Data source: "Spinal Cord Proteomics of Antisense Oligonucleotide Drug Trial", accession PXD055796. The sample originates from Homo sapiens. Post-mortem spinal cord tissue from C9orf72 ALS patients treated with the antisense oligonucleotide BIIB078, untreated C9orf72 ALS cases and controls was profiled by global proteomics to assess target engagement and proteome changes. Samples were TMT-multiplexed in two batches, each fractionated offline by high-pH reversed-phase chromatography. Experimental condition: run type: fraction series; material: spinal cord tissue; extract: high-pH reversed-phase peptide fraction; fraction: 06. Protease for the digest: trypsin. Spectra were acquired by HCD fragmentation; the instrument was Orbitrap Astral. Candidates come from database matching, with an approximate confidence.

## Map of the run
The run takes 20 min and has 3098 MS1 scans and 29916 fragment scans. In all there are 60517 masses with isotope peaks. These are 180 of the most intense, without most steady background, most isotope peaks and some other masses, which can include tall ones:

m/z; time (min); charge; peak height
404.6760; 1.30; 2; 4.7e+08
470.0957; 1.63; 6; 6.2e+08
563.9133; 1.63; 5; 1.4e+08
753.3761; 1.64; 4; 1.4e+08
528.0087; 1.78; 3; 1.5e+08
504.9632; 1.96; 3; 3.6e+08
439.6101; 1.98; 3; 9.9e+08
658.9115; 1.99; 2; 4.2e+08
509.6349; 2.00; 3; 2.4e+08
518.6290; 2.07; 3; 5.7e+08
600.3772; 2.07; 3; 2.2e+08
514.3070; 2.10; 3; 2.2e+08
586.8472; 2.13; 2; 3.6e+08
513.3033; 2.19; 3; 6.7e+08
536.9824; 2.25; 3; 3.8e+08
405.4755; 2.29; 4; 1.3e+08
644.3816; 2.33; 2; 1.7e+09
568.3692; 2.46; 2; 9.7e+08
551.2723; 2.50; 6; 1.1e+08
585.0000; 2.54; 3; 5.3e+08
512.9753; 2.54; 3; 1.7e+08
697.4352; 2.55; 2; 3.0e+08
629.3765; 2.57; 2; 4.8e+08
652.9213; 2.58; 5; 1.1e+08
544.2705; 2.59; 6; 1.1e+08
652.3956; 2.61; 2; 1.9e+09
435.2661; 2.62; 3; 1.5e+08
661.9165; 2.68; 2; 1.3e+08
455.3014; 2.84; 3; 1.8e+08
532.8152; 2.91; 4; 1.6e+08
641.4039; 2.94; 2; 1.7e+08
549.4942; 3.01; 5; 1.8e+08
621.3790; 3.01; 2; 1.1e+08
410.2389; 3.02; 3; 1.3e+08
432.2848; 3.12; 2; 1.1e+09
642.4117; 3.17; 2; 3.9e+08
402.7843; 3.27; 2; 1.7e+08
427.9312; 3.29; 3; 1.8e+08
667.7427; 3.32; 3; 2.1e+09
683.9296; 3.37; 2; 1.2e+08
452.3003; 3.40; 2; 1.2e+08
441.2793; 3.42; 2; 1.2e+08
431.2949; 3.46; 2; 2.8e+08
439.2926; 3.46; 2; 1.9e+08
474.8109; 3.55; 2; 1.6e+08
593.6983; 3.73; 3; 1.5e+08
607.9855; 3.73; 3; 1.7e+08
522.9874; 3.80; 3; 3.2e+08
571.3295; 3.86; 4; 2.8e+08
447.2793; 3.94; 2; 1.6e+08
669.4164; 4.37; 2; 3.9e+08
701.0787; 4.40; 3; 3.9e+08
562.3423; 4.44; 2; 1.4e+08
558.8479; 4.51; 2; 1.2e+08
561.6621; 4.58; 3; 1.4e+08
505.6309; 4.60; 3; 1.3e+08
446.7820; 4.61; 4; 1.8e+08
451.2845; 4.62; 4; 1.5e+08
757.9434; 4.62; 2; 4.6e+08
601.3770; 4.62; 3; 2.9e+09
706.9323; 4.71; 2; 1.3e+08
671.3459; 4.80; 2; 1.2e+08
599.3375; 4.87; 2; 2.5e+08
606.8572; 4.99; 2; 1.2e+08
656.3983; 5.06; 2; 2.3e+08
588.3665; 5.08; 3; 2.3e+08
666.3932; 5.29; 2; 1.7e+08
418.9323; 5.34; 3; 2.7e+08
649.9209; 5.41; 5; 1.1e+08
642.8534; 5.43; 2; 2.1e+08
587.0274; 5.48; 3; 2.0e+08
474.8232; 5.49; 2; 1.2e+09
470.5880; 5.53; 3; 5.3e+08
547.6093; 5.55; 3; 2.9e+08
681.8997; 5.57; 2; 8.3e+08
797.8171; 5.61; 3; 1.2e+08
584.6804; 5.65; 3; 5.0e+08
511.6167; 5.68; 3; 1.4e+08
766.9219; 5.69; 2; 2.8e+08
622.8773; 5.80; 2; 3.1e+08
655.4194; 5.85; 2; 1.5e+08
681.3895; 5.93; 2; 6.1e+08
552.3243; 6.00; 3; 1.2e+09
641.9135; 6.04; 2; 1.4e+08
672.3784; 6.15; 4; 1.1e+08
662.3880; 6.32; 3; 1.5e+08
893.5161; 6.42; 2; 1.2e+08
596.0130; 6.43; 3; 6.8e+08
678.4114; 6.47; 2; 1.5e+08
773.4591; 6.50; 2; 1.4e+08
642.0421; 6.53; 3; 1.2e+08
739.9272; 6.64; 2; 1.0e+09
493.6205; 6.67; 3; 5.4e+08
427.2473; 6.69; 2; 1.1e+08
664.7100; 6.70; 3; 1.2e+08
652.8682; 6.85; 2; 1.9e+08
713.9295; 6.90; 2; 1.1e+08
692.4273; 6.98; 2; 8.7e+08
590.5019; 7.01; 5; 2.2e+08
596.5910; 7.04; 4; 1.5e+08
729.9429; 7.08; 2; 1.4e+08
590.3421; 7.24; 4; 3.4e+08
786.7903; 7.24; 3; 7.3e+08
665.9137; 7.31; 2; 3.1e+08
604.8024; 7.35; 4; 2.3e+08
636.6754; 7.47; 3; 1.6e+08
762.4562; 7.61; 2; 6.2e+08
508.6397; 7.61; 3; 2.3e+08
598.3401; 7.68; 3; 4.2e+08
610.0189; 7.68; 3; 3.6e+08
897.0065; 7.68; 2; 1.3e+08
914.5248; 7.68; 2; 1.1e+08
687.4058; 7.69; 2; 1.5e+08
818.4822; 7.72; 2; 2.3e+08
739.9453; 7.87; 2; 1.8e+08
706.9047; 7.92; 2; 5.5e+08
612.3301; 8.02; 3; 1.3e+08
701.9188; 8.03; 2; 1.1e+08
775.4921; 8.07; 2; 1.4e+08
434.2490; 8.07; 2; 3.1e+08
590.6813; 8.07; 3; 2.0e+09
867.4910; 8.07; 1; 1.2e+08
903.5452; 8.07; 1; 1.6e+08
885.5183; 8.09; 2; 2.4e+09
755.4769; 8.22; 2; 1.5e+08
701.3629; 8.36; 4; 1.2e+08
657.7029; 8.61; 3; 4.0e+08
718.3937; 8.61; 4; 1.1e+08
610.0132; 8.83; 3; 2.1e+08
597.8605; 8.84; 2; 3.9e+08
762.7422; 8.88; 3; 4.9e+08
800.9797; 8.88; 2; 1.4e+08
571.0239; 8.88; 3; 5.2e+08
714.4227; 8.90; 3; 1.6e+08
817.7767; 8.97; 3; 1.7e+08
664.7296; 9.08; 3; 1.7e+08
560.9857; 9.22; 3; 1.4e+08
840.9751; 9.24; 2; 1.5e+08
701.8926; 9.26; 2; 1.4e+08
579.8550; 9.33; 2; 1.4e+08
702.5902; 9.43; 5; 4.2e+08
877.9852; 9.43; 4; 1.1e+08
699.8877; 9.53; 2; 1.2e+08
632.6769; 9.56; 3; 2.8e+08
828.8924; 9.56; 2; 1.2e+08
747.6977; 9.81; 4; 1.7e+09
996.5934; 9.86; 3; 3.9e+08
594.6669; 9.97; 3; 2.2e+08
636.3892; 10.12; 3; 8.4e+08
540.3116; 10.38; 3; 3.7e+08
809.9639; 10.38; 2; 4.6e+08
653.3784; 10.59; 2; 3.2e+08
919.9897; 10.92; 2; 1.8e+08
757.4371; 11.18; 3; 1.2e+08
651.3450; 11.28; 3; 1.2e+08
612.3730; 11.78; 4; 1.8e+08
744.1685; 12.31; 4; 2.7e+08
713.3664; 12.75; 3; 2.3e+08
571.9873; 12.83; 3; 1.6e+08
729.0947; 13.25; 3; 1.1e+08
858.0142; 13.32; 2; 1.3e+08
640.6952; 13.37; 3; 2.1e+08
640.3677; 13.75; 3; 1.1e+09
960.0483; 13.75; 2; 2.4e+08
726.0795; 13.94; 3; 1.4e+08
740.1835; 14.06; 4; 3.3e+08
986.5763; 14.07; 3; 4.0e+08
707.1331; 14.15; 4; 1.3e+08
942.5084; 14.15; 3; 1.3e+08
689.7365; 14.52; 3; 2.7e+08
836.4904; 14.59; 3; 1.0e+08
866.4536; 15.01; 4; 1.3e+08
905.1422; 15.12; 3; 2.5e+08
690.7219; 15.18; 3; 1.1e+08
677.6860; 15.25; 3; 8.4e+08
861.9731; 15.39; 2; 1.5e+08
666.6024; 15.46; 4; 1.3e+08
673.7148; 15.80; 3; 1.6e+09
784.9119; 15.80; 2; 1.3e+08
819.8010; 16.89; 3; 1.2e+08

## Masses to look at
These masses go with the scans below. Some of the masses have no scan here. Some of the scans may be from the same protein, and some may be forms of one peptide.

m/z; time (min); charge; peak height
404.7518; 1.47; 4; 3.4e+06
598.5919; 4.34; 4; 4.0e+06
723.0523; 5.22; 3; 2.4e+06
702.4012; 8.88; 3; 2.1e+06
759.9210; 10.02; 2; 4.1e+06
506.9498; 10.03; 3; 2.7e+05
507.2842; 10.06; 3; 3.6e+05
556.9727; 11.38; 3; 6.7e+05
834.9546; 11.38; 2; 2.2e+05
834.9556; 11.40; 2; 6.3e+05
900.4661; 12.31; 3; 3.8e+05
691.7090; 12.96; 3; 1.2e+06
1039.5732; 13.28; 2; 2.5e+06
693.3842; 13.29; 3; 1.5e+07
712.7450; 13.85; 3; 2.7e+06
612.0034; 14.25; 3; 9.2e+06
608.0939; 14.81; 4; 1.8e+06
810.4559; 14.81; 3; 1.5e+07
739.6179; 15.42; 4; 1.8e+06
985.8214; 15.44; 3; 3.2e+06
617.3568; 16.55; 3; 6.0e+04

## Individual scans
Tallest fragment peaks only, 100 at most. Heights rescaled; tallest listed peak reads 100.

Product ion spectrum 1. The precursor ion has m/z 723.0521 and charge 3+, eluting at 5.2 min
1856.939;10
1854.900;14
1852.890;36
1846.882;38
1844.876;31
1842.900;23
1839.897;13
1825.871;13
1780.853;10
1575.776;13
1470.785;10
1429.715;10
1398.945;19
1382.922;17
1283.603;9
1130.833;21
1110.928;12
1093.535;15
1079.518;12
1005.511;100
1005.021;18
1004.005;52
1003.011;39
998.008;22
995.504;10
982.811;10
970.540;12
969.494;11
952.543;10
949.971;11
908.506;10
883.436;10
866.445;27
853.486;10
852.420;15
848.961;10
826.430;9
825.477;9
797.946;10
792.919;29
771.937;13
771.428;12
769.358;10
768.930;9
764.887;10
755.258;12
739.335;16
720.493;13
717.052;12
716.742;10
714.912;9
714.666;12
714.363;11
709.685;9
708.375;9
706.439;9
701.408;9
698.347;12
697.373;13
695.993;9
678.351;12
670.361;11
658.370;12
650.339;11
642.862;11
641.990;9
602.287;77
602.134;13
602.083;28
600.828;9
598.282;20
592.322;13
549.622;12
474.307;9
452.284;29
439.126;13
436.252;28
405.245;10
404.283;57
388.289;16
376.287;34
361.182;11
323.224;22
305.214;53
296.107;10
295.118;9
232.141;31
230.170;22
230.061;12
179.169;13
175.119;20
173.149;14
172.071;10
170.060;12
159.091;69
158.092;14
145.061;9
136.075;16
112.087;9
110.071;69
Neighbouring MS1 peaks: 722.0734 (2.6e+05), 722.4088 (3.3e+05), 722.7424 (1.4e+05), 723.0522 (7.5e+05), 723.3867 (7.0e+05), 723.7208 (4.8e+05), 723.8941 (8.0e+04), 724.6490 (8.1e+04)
First choice: (tmtpro)-MFNGEK(tmtpro)INYTEGR - 0.99
Fragment assignments:
- 305.214: intact tag
- 232.141: y2+
- 792.919: y11++
- 436.252: b1+
- 866.445: y12++
- 175.119: y1+
- 739.335: y6+
- 136.075: imm. Y
- 852.420: y7+
- 158.092: y1-NH3+
- 771.937: b8++
- 697.373: b3+
- 717.052: precursor-H2O+++
- 658.370: b6++
- 361.182: y3+
- 642.862: y8++
- 1470.785: y10+
- 883.436: b5+
- 714.912: b7++
- 112.087: imm. R-NH3

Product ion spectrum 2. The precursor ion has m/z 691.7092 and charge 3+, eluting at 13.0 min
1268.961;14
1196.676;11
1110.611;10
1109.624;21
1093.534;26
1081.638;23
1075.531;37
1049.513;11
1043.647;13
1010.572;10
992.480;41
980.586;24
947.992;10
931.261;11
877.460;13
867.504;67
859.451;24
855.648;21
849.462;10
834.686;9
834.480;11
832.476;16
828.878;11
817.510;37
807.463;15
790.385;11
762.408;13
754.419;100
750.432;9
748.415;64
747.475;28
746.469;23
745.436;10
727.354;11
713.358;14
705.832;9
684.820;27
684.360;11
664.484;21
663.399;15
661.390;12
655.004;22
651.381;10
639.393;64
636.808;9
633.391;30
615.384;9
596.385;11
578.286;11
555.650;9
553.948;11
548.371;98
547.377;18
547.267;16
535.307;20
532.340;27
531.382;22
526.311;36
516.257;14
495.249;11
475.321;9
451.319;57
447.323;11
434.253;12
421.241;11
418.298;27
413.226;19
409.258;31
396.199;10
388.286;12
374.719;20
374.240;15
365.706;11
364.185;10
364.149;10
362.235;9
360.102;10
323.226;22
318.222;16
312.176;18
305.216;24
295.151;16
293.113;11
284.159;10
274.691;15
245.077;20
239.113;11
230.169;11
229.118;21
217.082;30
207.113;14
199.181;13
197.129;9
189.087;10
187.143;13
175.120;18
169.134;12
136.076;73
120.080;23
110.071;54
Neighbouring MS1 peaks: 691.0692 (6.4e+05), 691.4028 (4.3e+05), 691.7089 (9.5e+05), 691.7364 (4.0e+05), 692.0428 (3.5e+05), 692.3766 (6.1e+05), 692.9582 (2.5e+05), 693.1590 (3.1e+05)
First choice: (tmtpro)-GLGTDEDTIIDIITHR - 0.99
Fragment assignments:
- 754.419: y6+
- 867.504: y7+
- 748.415: b5+
- 639.393: y5+
- 110.071: imm. H
- 992.480: b7+
- 1075.531: b8-H2O+
- 526.311: y4+
- 633.391: b4+
- 532.340: b3+
- 1093.534: b8+
- 980.586: y8+
- 305.216: intact tag
- 859.451: b6-H2O+
- 1081.638: y9+
- 413.226: y3+
- 312.176: y2+
- 175.120: y1+
- 295.151: y2-NH3+
- 207.113: y3++
- 877.460: b6+
- 434.253: y7++
- 447.323: a2+
- 1196.676: y10+
- 396.199: y3-NH3+
- 360.102: int(DED)
- 849.462: a6+
- 615.384: b4-H2O+
- 362.235: b1+
- 475.321: b2+

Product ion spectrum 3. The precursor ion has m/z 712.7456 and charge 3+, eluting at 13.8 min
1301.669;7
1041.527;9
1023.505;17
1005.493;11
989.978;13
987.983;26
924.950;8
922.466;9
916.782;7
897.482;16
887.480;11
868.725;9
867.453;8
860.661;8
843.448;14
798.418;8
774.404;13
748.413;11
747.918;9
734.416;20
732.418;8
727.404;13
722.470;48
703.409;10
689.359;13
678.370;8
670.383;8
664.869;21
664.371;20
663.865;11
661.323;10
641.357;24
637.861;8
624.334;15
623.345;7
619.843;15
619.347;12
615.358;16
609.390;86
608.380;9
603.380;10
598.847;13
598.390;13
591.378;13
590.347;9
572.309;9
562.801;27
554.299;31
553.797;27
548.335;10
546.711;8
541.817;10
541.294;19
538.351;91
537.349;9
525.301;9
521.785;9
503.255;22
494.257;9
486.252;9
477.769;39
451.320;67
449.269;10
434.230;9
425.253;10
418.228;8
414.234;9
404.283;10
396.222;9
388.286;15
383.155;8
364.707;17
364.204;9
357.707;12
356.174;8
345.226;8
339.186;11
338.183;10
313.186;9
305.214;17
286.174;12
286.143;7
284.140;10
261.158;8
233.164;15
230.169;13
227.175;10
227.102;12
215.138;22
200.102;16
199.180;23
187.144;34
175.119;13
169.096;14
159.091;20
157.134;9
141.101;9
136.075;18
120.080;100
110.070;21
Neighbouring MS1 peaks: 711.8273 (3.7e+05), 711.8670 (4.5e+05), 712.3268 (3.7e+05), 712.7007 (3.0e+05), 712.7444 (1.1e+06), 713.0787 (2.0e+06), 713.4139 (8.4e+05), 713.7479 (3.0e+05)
First choice: TLAQLNPESSLFIIASK(tmtpro) - 0.99
Fragment assignments:
- 120.080: imm. F
- 538.351: y2+
- 609.390: y3+
- 451.320: y1+
- 722.470: y4+
- 187.144: a2+
- 641.357: b6+
- 215.138: b2+
- 305.214: intact tag
- 1023.505: b10-H2O+
- 624.334: b6-NH3+
- 591.378: y3-H2O+
- 286.174: b3+
- 1041.527: b10+
- 313.186: int(LAQ)
- 396.222: b4-H2O+
- 414.234: b4+
- 867.453: b8+
- 1301.669: b12+
- 623.345: b6-H2O+

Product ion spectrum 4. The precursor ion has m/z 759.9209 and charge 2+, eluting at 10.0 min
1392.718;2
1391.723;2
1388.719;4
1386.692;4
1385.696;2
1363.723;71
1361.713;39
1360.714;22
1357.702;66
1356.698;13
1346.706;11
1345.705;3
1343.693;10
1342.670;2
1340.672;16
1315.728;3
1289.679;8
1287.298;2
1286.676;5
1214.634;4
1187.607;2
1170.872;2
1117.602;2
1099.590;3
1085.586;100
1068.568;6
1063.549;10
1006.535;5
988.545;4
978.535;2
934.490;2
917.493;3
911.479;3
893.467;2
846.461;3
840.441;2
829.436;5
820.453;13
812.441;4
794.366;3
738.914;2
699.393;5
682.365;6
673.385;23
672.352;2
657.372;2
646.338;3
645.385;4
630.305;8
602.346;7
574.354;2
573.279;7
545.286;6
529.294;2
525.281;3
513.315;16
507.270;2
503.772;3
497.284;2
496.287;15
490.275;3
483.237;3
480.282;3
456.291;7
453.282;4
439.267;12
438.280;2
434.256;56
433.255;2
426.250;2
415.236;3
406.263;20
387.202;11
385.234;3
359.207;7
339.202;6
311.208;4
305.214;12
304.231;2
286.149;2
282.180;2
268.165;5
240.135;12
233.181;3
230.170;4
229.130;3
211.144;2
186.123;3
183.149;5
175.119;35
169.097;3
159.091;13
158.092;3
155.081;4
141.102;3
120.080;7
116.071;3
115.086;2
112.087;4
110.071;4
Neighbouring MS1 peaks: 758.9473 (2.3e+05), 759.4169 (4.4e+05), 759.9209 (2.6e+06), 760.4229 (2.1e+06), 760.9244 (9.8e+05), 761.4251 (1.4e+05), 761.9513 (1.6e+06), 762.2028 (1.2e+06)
First choice: (tmtpro)-EPAAFWGPLAR - 0.99
Fragment assignments:
- 1085.586: y10+
- 434.256: b1+
- 175.119: y1+
- 673.385: b4+
- 406.263: a1+
- 513.315: y5+
- 496.287: y5-NH3+
- 820.453: b5+
- 159.091: imm. W
- 240.135: int(PAA)
- 305.214: intact tag
- 439.267: y4-NH3+
- 387.202: int(PAAF)
- 1063.549: b7+
- 630.305: int(PAAFWG)
- 573.279: int(PAAFW)
- 456.291: y4+
- 120.080: imm. F
- 602.346: b3+
- 1068.568: y10-NH3+
- 339.202: int(GPLA)
- 682.365: y6-NH3+
- 699.393: y6+
- 183.149: int(PL-CO)
- 268.165: int(GPL)
- 1006.535: b6+
- 829.436: y7-NH3+
- 112.087: imm. R-NH3
- 645.385: a4+
- 988.545: y9+
- 155.081: int(GP)
- 917.493: y8+
- 169.097: int(PA)
- 141.102: int(PA-CO)
- 846.461: y7+
- 229.130: y2-NH3+
- 158.092: y1-NH3+
- 211.144: int(PL)
- 574.354: a3+
- 282.180: int(PLA)
- 438.280: y4-H2O+
- 978.535: a6+

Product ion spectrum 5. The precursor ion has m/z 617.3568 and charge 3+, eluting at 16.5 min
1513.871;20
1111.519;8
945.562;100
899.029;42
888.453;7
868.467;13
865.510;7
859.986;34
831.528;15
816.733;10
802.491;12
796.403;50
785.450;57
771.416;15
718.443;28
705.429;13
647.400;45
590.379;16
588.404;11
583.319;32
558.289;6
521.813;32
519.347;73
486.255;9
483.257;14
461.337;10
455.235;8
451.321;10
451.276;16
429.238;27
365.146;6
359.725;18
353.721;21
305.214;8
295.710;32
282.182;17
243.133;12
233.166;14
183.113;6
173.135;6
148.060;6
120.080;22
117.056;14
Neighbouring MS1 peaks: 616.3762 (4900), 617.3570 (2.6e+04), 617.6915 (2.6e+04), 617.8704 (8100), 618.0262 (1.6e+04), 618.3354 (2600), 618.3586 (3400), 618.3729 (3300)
First choice: (tmtpro)-TLAQLNPESSLFII - 0.85
Fragment assignments:
- 945.562: b6+
- 519.347: b2+
- 718.443: b4+
- 120.080: imm. F
- 590.379: b3+
- 831.528: b5+
- 305.214: intact tag

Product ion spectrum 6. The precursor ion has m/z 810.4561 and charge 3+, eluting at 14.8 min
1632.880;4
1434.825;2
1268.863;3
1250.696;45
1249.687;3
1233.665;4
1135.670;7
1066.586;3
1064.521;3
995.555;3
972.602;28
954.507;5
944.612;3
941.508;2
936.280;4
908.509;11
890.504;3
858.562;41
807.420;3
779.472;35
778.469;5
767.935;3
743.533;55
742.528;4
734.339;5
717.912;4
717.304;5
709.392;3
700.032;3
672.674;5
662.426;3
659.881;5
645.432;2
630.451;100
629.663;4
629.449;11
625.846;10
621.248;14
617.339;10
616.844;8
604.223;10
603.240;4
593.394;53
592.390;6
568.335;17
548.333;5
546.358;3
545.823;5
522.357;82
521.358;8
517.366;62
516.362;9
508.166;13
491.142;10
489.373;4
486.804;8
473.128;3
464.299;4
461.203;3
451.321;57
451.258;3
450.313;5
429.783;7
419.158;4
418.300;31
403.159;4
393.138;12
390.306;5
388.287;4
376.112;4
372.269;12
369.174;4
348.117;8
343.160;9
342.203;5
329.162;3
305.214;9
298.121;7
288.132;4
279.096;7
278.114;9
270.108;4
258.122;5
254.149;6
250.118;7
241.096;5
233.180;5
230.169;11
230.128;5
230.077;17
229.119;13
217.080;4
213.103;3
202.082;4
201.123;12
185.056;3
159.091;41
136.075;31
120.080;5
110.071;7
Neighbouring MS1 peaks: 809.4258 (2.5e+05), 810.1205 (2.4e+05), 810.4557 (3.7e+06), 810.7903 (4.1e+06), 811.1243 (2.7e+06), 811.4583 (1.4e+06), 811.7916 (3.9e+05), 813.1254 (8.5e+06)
First choice: (tmtpro)-LVILDNYDLASEWAAK(tmtpro) - 0.99
Fragment assignments:
- 630.451: b3+
- 522.357: y2+
- 517.366: b2+
- 451.321: y1+
- 743.533: b4+
- 593.394: y3+
- 1250.696: b8+
- 159.091: imm. W
- 858.562: b5+
- 779.472: y4+
- 136.075: imm. Y
- 418.300: b1+
- 972.602: b6+
- 230.077: int(DN)
- 229.119: int(LD)
- 508.166: int(DNYD)
- 201.123: int(LD-CO)
- 393.138: int(DNY)
- 908.509: y5+
- 305.214: intact tag
- 343.160: int(LDN)
- 278.114: int(NY)
- 250.118: int(NY-CO)
- 279.096: int(YD)
- 1135.670: b7+
- 258.122: int(WA)
- 390.306: a1+
- 230.128: int(WA-CO)
- 342.203: int(ILD)
- 489.373: a2+
- 1233.665: b8-NH3+
- 403.159: int(SEW)
- 1632.880: b12-H2O+
- 202.082: int(DN-CO)
- 217.080: int(SE)
- 995.555: y6+
- 1066.586: y7+
- 329.162: int(WAA)
- 944.612: a6+
- 890.504: y5-H2O+
- 1434.825: b10+

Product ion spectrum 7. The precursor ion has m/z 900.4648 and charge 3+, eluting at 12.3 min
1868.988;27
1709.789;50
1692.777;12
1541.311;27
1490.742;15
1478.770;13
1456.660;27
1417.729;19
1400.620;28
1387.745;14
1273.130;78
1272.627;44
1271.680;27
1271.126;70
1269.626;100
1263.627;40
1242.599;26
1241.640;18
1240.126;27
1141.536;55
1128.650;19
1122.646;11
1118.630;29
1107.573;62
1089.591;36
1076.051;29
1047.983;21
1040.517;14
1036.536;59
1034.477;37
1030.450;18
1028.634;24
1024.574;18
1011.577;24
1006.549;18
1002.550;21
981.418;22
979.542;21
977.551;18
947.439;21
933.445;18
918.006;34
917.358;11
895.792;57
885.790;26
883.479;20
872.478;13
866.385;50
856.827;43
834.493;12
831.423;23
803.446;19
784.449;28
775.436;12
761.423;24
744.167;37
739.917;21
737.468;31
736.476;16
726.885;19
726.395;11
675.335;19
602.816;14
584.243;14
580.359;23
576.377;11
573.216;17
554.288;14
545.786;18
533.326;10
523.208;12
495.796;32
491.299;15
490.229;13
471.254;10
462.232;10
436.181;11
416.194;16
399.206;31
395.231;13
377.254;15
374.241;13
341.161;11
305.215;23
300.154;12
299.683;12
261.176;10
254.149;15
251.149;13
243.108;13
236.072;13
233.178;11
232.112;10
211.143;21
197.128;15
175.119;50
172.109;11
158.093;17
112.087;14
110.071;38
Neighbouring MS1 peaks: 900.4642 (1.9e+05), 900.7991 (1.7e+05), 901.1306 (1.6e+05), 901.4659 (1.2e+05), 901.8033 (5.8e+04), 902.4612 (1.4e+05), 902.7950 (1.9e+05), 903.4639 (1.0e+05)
First choice: (tmtpro)-ILTSDRPGVFSAGLDLTEMC(cam)GR - 0.99
Fragment assignments:
- 1141.536: y21++
- 175.119: y1+
- 1709.789: y16+
- 866.385: y7+
- 1034.477: y19++
- 495.796: b6++
- 1456.660: y13+
- 305.215: intact tag
- 981.418: y8+
- 803.446: b13++
- 933.445: y17++
- 1024.574: b17++
- 158.093: y1-NH3+
- 112.087: imm. R-NH3
- 834.493: b5+
- 523.208: y4+
- 1692.777: y16-NH3+

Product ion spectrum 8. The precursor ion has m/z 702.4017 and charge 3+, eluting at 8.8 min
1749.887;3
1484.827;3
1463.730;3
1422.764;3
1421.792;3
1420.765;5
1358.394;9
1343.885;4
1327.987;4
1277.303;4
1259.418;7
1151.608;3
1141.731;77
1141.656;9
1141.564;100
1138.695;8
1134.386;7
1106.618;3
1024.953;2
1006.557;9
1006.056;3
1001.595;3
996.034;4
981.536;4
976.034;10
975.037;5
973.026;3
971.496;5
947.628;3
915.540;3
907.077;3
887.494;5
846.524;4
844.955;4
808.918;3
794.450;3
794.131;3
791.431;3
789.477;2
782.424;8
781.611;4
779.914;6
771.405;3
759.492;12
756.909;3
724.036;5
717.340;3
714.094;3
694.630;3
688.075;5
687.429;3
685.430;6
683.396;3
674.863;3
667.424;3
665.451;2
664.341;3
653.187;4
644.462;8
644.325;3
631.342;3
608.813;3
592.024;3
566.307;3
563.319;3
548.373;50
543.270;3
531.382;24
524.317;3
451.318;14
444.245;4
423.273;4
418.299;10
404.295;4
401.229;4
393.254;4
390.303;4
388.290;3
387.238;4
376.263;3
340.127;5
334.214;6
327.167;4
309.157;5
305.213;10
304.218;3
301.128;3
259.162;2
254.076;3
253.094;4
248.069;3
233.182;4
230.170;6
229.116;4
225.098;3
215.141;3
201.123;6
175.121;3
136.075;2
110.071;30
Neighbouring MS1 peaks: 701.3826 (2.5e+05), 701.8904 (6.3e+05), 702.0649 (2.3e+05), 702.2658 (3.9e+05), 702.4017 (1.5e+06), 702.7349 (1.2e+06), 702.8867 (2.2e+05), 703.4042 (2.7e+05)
First choice: (tmtpro)-LLLDSC(cam)VISDHPK(tmtpro) - 0.99
Fragment assignments:
- 548.373: y2+
- 110.071: imm. H
- 531.382: b2+
- 451.318: y1+
- 759.492: b4+
- 418.299: b1+
- 305.213: intact tag
- 1006.557: b6+
- 644.462: b3+
- 685.430: y3+
- 1420.765: b10+
- 887.494: y5+
- 340.127: int(SDH)
- 444.245: y5++
- 390.303: a1+
- 846.524: b5+
- 667.424: y3-H2O+

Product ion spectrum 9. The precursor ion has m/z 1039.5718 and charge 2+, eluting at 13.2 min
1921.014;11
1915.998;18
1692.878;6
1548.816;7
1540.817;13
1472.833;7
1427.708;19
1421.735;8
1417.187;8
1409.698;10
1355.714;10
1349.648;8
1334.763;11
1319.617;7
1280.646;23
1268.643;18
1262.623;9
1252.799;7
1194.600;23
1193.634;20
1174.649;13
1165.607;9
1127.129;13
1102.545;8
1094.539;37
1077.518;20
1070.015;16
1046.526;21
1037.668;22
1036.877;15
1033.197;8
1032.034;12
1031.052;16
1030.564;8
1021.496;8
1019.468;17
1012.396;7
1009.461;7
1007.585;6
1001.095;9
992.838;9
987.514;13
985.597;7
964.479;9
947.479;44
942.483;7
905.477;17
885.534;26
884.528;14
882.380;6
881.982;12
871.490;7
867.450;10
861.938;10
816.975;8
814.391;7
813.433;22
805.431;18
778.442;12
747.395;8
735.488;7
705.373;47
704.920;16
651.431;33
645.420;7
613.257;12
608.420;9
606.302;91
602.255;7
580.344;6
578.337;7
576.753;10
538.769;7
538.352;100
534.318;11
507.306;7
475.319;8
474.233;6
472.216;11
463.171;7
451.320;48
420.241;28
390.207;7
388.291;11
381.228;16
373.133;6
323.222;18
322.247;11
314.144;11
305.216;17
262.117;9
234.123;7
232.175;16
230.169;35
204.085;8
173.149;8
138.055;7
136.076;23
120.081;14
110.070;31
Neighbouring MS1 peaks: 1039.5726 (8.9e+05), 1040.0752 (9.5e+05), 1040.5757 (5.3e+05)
First choice: (tmtpro)-DADVQNFVSFISK(tmtpro) - 0.99
Fragment assignments:
- 538.352: y2+
- 606.302: b3+
- 451.320: y1+
- 705.373: b4+
- 947.479: b6+
- 1094.539: b7+
- 651.431: y3+
- 420.241: b1+
- 885.534: y5+
- 1280.646: b9+
- 1077.518: b7-NH3+
- 1427.708: b10+
- 305.216: intact tag
- 1031.052: precursor-NH3++
- 120.081: imm. F
- 1540.817: b11+
- 1409.698: b10-H2O+
- 1262.623: b9-H2O+
- 262.117: int(NF)
- 1030.564: precursor-H2O++
- 234.123: int(NF-CO)
- 1472.833: y10+

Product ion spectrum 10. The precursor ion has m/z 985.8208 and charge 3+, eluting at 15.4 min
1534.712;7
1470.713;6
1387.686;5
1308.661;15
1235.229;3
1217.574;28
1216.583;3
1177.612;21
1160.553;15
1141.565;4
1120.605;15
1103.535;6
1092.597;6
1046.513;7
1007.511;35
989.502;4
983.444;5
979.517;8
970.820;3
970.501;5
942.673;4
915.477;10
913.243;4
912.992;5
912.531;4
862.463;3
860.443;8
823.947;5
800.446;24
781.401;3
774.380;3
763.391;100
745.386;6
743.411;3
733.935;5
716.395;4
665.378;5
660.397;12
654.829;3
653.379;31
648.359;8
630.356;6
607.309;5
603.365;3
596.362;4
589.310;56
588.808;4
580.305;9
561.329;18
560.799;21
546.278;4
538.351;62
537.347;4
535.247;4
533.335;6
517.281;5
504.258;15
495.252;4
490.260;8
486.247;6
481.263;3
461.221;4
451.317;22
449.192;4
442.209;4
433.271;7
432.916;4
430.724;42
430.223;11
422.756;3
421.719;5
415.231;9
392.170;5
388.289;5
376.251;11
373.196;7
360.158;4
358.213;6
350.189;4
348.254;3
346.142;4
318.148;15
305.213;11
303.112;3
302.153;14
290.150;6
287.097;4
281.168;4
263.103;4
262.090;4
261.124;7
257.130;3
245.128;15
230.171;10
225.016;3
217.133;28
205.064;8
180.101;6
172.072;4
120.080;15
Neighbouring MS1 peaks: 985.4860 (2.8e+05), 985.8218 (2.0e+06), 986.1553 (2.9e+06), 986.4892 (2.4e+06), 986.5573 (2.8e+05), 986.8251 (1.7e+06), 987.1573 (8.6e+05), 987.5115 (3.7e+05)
First choice: (tmtpro)-AGQSDPFLGMIM(ox)GLGGGMDFDSK(tmtpro) - 0.99
Fragment assignments:
- 763.391: b5+
- 538.351: y2+
- 1007.511: b7+
- 653.379: y3+
- 217.133: int(PF-CO)
- 1217.574: y9+
- 800.446: y4+
- 451.317: y1+
- 1177.612: b9+
- 561.329: b3+
- 1160.553: y8+
- 245.128: int(PF)
- 120.080: imm. F
- 1120.605: b8+
- 1308.661: b10+
- 318.148: int(IM(ox)G)
- 302.153: int(LGM)
- 305.213: intact tag
- 376.251: b1+
- 915.477: y5+
- 415.231: int(PFLG)
- 648.359: b4+
- 860.443: b6+
- 205.064: int(M(ox)G)
- 979.517: a7+
- 1046.513: y6+
- 261.124: int(IM(ox))
- 1534.712: y12+
- 433.271: b2+
- 533.335: a3+
- 1103.535: y7+
- 1470.713: y12-CH4SO+
- 1092.597: a8+
- 745.386: b5-H2O+
- 630.356: b4-H2O+
- 358.213: int(PFL)
- 1387.686: y11+
- 392.170: int(MIM(ox))
- 360.158: int(DPF)
- 172.072: int(GGG)
- 263.103: int(DF)
- 989.502: b7-H2O+
- 348.254: a1+
- 303.112: int(GGGM)

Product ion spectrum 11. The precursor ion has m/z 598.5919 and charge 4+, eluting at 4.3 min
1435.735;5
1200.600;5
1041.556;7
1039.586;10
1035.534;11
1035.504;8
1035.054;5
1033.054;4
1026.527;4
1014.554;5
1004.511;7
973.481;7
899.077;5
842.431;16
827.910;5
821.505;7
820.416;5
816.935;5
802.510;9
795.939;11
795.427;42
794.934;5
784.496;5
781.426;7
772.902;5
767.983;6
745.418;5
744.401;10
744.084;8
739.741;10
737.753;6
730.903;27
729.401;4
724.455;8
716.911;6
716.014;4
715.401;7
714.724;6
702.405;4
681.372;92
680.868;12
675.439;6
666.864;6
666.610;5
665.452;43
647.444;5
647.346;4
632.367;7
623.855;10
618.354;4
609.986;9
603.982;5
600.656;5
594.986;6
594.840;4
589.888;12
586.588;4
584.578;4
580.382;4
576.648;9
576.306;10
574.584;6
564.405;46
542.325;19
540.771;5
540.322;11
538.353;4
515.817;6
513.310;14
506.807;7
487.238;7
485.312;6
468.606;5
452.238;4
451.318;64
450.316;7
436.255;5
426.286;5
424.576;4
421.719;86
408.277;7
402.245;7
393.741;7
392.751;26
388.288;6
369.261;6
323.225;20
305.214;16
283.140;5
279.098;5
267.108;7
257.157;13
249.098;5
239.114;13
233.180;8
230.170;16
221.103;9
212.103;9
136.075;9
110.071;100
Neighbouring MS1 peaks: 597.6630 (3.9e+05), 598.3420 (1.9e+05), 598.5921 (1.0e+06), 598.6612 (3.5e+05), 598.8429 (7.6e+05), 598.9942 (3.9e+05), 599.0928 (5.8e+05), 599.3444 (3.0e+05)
First choice: (tmtpro)-K(tmtpro)MTNYDVEHTIK(tmtpro) - 0.99
Fragment assignments:
- 110.071: imm. H
- 681.372: b6++
- 451.318: y1+
- 564.405: y2+
- 665.452: y3+
- 795.427: b8++
- 730.903: b7++
- 392.751: y4-H2O++
- 542.325: b4++
- 305.214: intact tag
- 239.114: int(HT)
- 576.306: b9+++
- 623.855: b5++
- 802.510: y4+
- 136.075: imm. Y
- 609.986: b10+++
- 221.103: int(HT-H2O)
- 506.807: y6-H2O++
- 267.108: int(EH)
- 369.261: b1++
- 515.817: y6++
- 485.312: b3++
- 784.496: y4-H2O+
- 249.098: int(EH-H2O)
- 647.444: y3-H2O+
- 279.098: int(YD)

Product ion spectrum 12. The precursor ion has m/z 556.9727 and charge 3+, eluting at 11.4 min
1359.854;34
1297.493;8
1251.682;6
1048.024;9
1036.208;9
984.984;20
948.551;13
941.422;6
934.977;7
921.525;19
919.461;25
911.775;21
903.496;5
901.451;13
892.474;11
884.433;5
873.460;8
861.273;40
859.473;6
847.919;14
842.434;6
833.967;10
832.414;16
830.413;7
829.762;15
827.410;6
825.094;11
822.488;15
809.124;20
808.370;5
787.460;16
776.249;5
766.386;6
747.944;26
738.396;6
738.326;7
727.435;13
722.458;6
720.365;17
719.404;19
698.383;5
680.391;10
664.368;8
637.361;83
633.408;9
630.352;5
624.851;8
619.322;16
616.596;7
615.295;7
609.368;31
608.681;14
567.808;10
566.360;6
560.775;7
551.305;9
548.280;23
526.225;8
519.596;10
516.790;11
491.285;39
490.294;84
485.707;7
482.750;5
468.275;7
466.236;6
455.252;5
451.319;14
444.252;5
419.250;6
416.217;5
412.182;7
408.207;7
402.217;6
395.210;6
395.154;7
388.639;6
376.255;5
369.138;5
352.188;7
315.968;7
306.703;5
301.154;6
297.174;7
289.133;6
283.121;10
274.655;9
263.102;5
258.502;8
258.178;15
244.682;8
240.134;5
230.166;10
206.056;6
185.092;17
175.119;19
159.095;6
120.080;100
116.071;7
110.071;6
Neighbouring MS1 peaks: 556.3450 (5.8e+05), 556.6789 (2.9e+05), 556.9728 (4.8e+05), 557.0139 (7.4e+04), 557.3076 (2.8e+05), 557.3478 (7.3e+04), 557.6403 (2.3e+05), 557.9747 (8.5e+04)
First choice: (tmtpro)-ANFLAQTEALMR - 0.98
Fragment assignments:
- 120.080: imm. F
- 490.294: b2+
- 637.361: b3+
- 609.368: a3+
- 919.461: y8+
- 175.119: y1+
- 720.365: y6+
- 619.322: y5+
- 901.451: y8-H2O+
- 551.305: precursor-NH3+++
- 830.413: y7-H2O+
- 301.154: y5-H2O++
- 402.217: y3-NH3+
- 289.133: y2-NH3+
- 419.250: y3+
- 376.255: b1+

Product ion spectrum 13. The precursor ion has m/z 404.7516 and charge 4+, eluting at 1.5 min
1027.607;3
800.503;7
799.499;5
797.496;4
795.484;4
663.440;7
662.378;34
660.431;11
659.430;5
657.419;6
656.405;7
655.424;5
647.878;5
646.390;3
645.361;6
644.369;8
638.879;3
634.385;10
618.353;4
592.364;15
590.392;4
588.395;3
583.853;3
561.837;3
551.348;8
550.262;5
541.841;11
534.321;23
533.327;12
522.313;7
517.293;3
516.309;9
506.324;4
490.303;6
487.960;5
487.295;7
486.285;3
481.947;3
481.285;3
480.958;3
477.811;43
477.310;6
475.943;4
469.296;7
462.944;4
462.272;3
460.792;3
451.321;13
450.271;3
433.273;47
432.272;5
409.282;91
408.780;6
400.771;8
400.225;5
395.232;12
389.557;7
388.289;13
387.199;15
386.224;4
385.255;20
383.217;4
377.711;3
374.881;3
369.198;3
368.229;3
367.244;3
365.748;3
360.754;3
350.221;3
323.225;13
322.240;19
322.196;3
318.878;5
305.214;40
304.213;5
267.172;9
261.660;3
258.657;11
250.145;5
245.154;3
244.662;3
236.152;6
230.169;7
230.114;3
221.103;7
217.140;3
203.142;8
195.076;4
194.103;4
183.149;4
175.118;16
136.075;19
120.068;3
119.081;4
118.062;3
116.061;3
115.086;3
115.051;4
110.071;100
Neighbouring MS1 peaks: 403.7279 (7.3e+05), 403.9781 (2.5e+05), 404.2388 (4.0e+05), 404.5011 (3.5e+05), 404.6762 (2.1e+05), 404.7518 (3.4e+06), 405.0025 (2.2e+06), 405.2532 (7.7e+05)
First choice: (tmtpro)-QTQHPIRK(tmtpro) - 0.99
Fragment assignments:
- 110.071: imm. H
- 409.282: y4++
- 433.273: b1+
- 477.811: y5++
- 305.214: intact tag
- 662.378: b3+
- 534.321: b2+
- 592.364: y7++
- 451.321: y1+
- 533.327: y6-NH3++
- 541.841: y6++
- 634.385: a3+
- 516.309: b2-H2O+
- 203.142: y2+++
- 400.771: y4-NH3++
- 644.369: b3-H2O+
- 469.296: y5-NH3++
- 645.361: b3-NH3+
- 304.213: y2++
- 400.225: b4++
- 318.878: y5+++
- 506.324: a2+
- 590.392: y2-NH3+
- 230.114: int(TQ)
- 367.244: int(PIR)
- 517.293: b2-NH3+
- 583.853: y7-NH3++
- 360.754: y3++

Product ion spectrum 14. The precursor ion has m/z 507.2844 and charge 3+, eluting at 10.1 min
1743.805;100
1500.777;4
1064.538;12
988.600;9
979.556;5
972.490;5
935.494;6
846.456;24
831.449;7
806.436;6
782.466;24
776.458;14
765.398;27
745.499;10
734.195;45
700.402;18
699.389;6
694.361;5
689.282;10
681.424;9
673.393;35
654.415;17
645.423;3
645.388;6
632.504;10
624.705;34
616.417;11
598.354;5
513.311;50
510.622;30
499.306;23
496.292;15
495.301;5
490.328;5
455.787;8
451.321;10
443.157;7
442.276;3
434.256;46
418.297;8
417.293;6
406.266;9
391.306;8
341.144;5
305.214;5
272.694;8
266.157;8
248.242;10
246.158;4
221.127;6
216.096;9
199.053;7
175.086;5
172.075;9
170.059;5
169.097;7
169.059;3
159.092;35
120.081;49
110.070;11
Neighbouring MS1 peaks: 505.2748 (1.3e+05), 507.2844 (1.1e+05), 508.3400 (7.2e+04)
First choice: (tmtpro)-EPAAFWGPLAR isolated at M+1 - 0.99
Fragment assignments:
- 513.311: y5+
- 120.081: imm. F
- 434.256: b1+
- 673.393: b4+
- 159.092: imm. W
- 846.456: y7+
- 496.292: y5-NH3+
- 406.266: a1+
- 645.388: a4+
- 699.389: y6+
- 305.214: intact tag
- 246.158: y2+

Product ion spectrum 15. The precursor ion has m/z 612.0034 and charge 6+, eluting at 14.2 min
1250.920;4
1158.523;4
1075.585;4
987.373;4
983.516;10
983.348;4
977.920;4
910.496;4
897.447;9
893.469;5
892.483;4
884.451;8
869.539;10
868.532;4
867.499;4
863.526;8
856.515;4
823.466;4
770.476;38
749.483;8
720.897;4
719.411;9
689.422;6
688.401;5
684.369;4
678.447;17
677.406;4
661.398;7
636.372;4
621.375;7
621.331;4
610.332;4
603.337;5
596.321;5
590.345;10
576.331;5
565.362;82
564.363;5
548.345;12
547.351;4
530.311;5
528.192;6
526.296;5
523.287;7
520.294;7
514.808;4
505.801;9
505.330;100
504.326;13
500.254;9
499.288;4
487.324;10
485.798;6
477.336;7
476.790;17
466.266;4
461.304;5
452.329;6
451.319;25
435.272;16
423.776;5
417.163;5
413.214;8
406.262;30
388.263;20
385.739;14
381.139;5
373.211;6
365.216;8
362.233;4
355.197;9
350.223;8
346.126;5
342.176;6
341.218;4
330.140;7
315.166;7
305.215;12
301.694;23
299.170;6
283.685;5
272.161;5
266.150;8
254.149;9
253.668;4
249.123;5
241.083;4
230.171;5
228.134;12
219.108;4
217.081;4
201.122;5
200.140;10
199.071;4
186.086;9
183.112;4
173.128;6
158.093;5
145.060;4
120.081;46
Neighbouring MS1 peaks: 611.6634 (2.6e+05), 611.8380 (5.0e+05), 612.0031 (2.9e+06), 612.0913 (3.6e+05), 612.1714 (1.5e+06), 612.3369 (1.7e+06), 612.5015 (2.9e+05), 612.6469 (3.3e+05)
First choice: no confident match

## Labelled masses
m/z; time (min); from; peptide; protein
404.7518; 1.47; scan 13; (tmtpro)-QTQHPIRK(tmtpro); GPI
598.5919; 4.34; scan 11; (tmtpro)-K(tmtpro)MTNYDVEHTIK(tmtpro); ANXA6
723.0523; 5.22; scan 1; (tmtpro)-MFNGEK(tmtpro)INYTEGR; GPI
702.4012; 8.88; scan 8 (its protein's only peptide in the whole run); (tmtpro)-LLLDSC(cam)VISDHPK(tmtpro); SLC6A5 (rests on one peptide)
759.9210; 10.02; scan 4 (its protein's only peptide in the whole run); (tmtpro)-EPAAFWGPLAR; ACSS1 (rests on one peptide)
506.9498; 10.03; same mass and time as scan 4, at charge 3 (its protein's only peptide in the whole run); (tmtpro)-EPAAFWGPLAR; ACSS1 (rests on one peptide)
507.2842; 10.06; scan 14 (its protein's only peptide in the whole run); (tmtpro)-EPAAFWGPLAR isolated at M+1; ACSS1 (rests on one peptide)
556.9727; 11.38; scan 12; (tmtpro)-ANFLAQTEALMR; GPI
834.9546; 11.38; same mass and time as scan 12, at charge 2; (tmtpro)-ANFLAQTEALMR; GPI
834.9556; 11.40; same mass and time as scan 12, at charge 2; (tmtpro)-ANFLAQTEALMR; GPI
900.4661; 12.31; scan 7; (tmtpro)-ILTSDRPGVFSAGLDLTEMC(cam)GR; ECI1
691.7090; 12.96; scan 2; (tmtpro)-GLGTDEDTIIDIITHR; ANXA6
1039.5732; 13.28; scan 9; (tmtpro)-DADVQNFVSFISK(tmtpro); ECI1
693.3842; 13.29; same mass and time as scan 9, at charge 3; (tmtpro)-DADVQNFVSFISK(tmtpro); ECI1
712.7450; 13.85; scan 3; TLAQLNPESSLFIIASK(tmtpro); GPI
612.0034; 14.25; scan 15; no label; -
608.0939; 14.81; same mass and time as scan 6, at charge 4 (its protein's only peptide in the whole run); (tmtpro)-LVILDNYDLASEWAAK(tmtpro); GNPDA2 (rests on one peptide)
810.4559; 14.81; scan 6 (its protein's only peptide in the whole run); (tmtpro)-LVILDNYDLASEWAAK(tmtpro); GNPDA2 (rests on one peptide)
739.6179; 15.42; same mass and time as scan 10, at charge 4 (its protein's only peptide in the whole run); (tmtpro)-AGQSDPFLGMIM(ox)GLGGGMDFDSK(tmtpro); SIRT2 (rests on one peptide)
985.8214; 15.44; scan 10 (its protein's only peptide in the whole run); (tmtpro)-AGQSDPFLGMIM(ox)GLGGGMDFDSK(tmtpro); SIRT2 (rests on one peptide)
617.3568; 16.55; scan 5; (tmtpro)-TLAQLNPESSLFII; GPI

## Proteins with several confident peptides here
- Scans 1, 3, 5, 12 and 13: 5 peptides of Glucose-6-phosphate isomerase (GPI, P06744). These scans cover residues 84-96, 195-211, 411-418 and 427-438 of its 558 residues.
- Scans 2 and 11: 2 peptides of Annexin A6 (ANXA6, P08133). These scans cover residues 378-393 and 568-579 of its 673 residues.
- Scans 7 and 9: 2 peptides of Enoyl-CoA delta isomerase 1, mitochondrial (ECI1, P42126). These scans cover residues 95-116 and 271-283 of its 302 residues.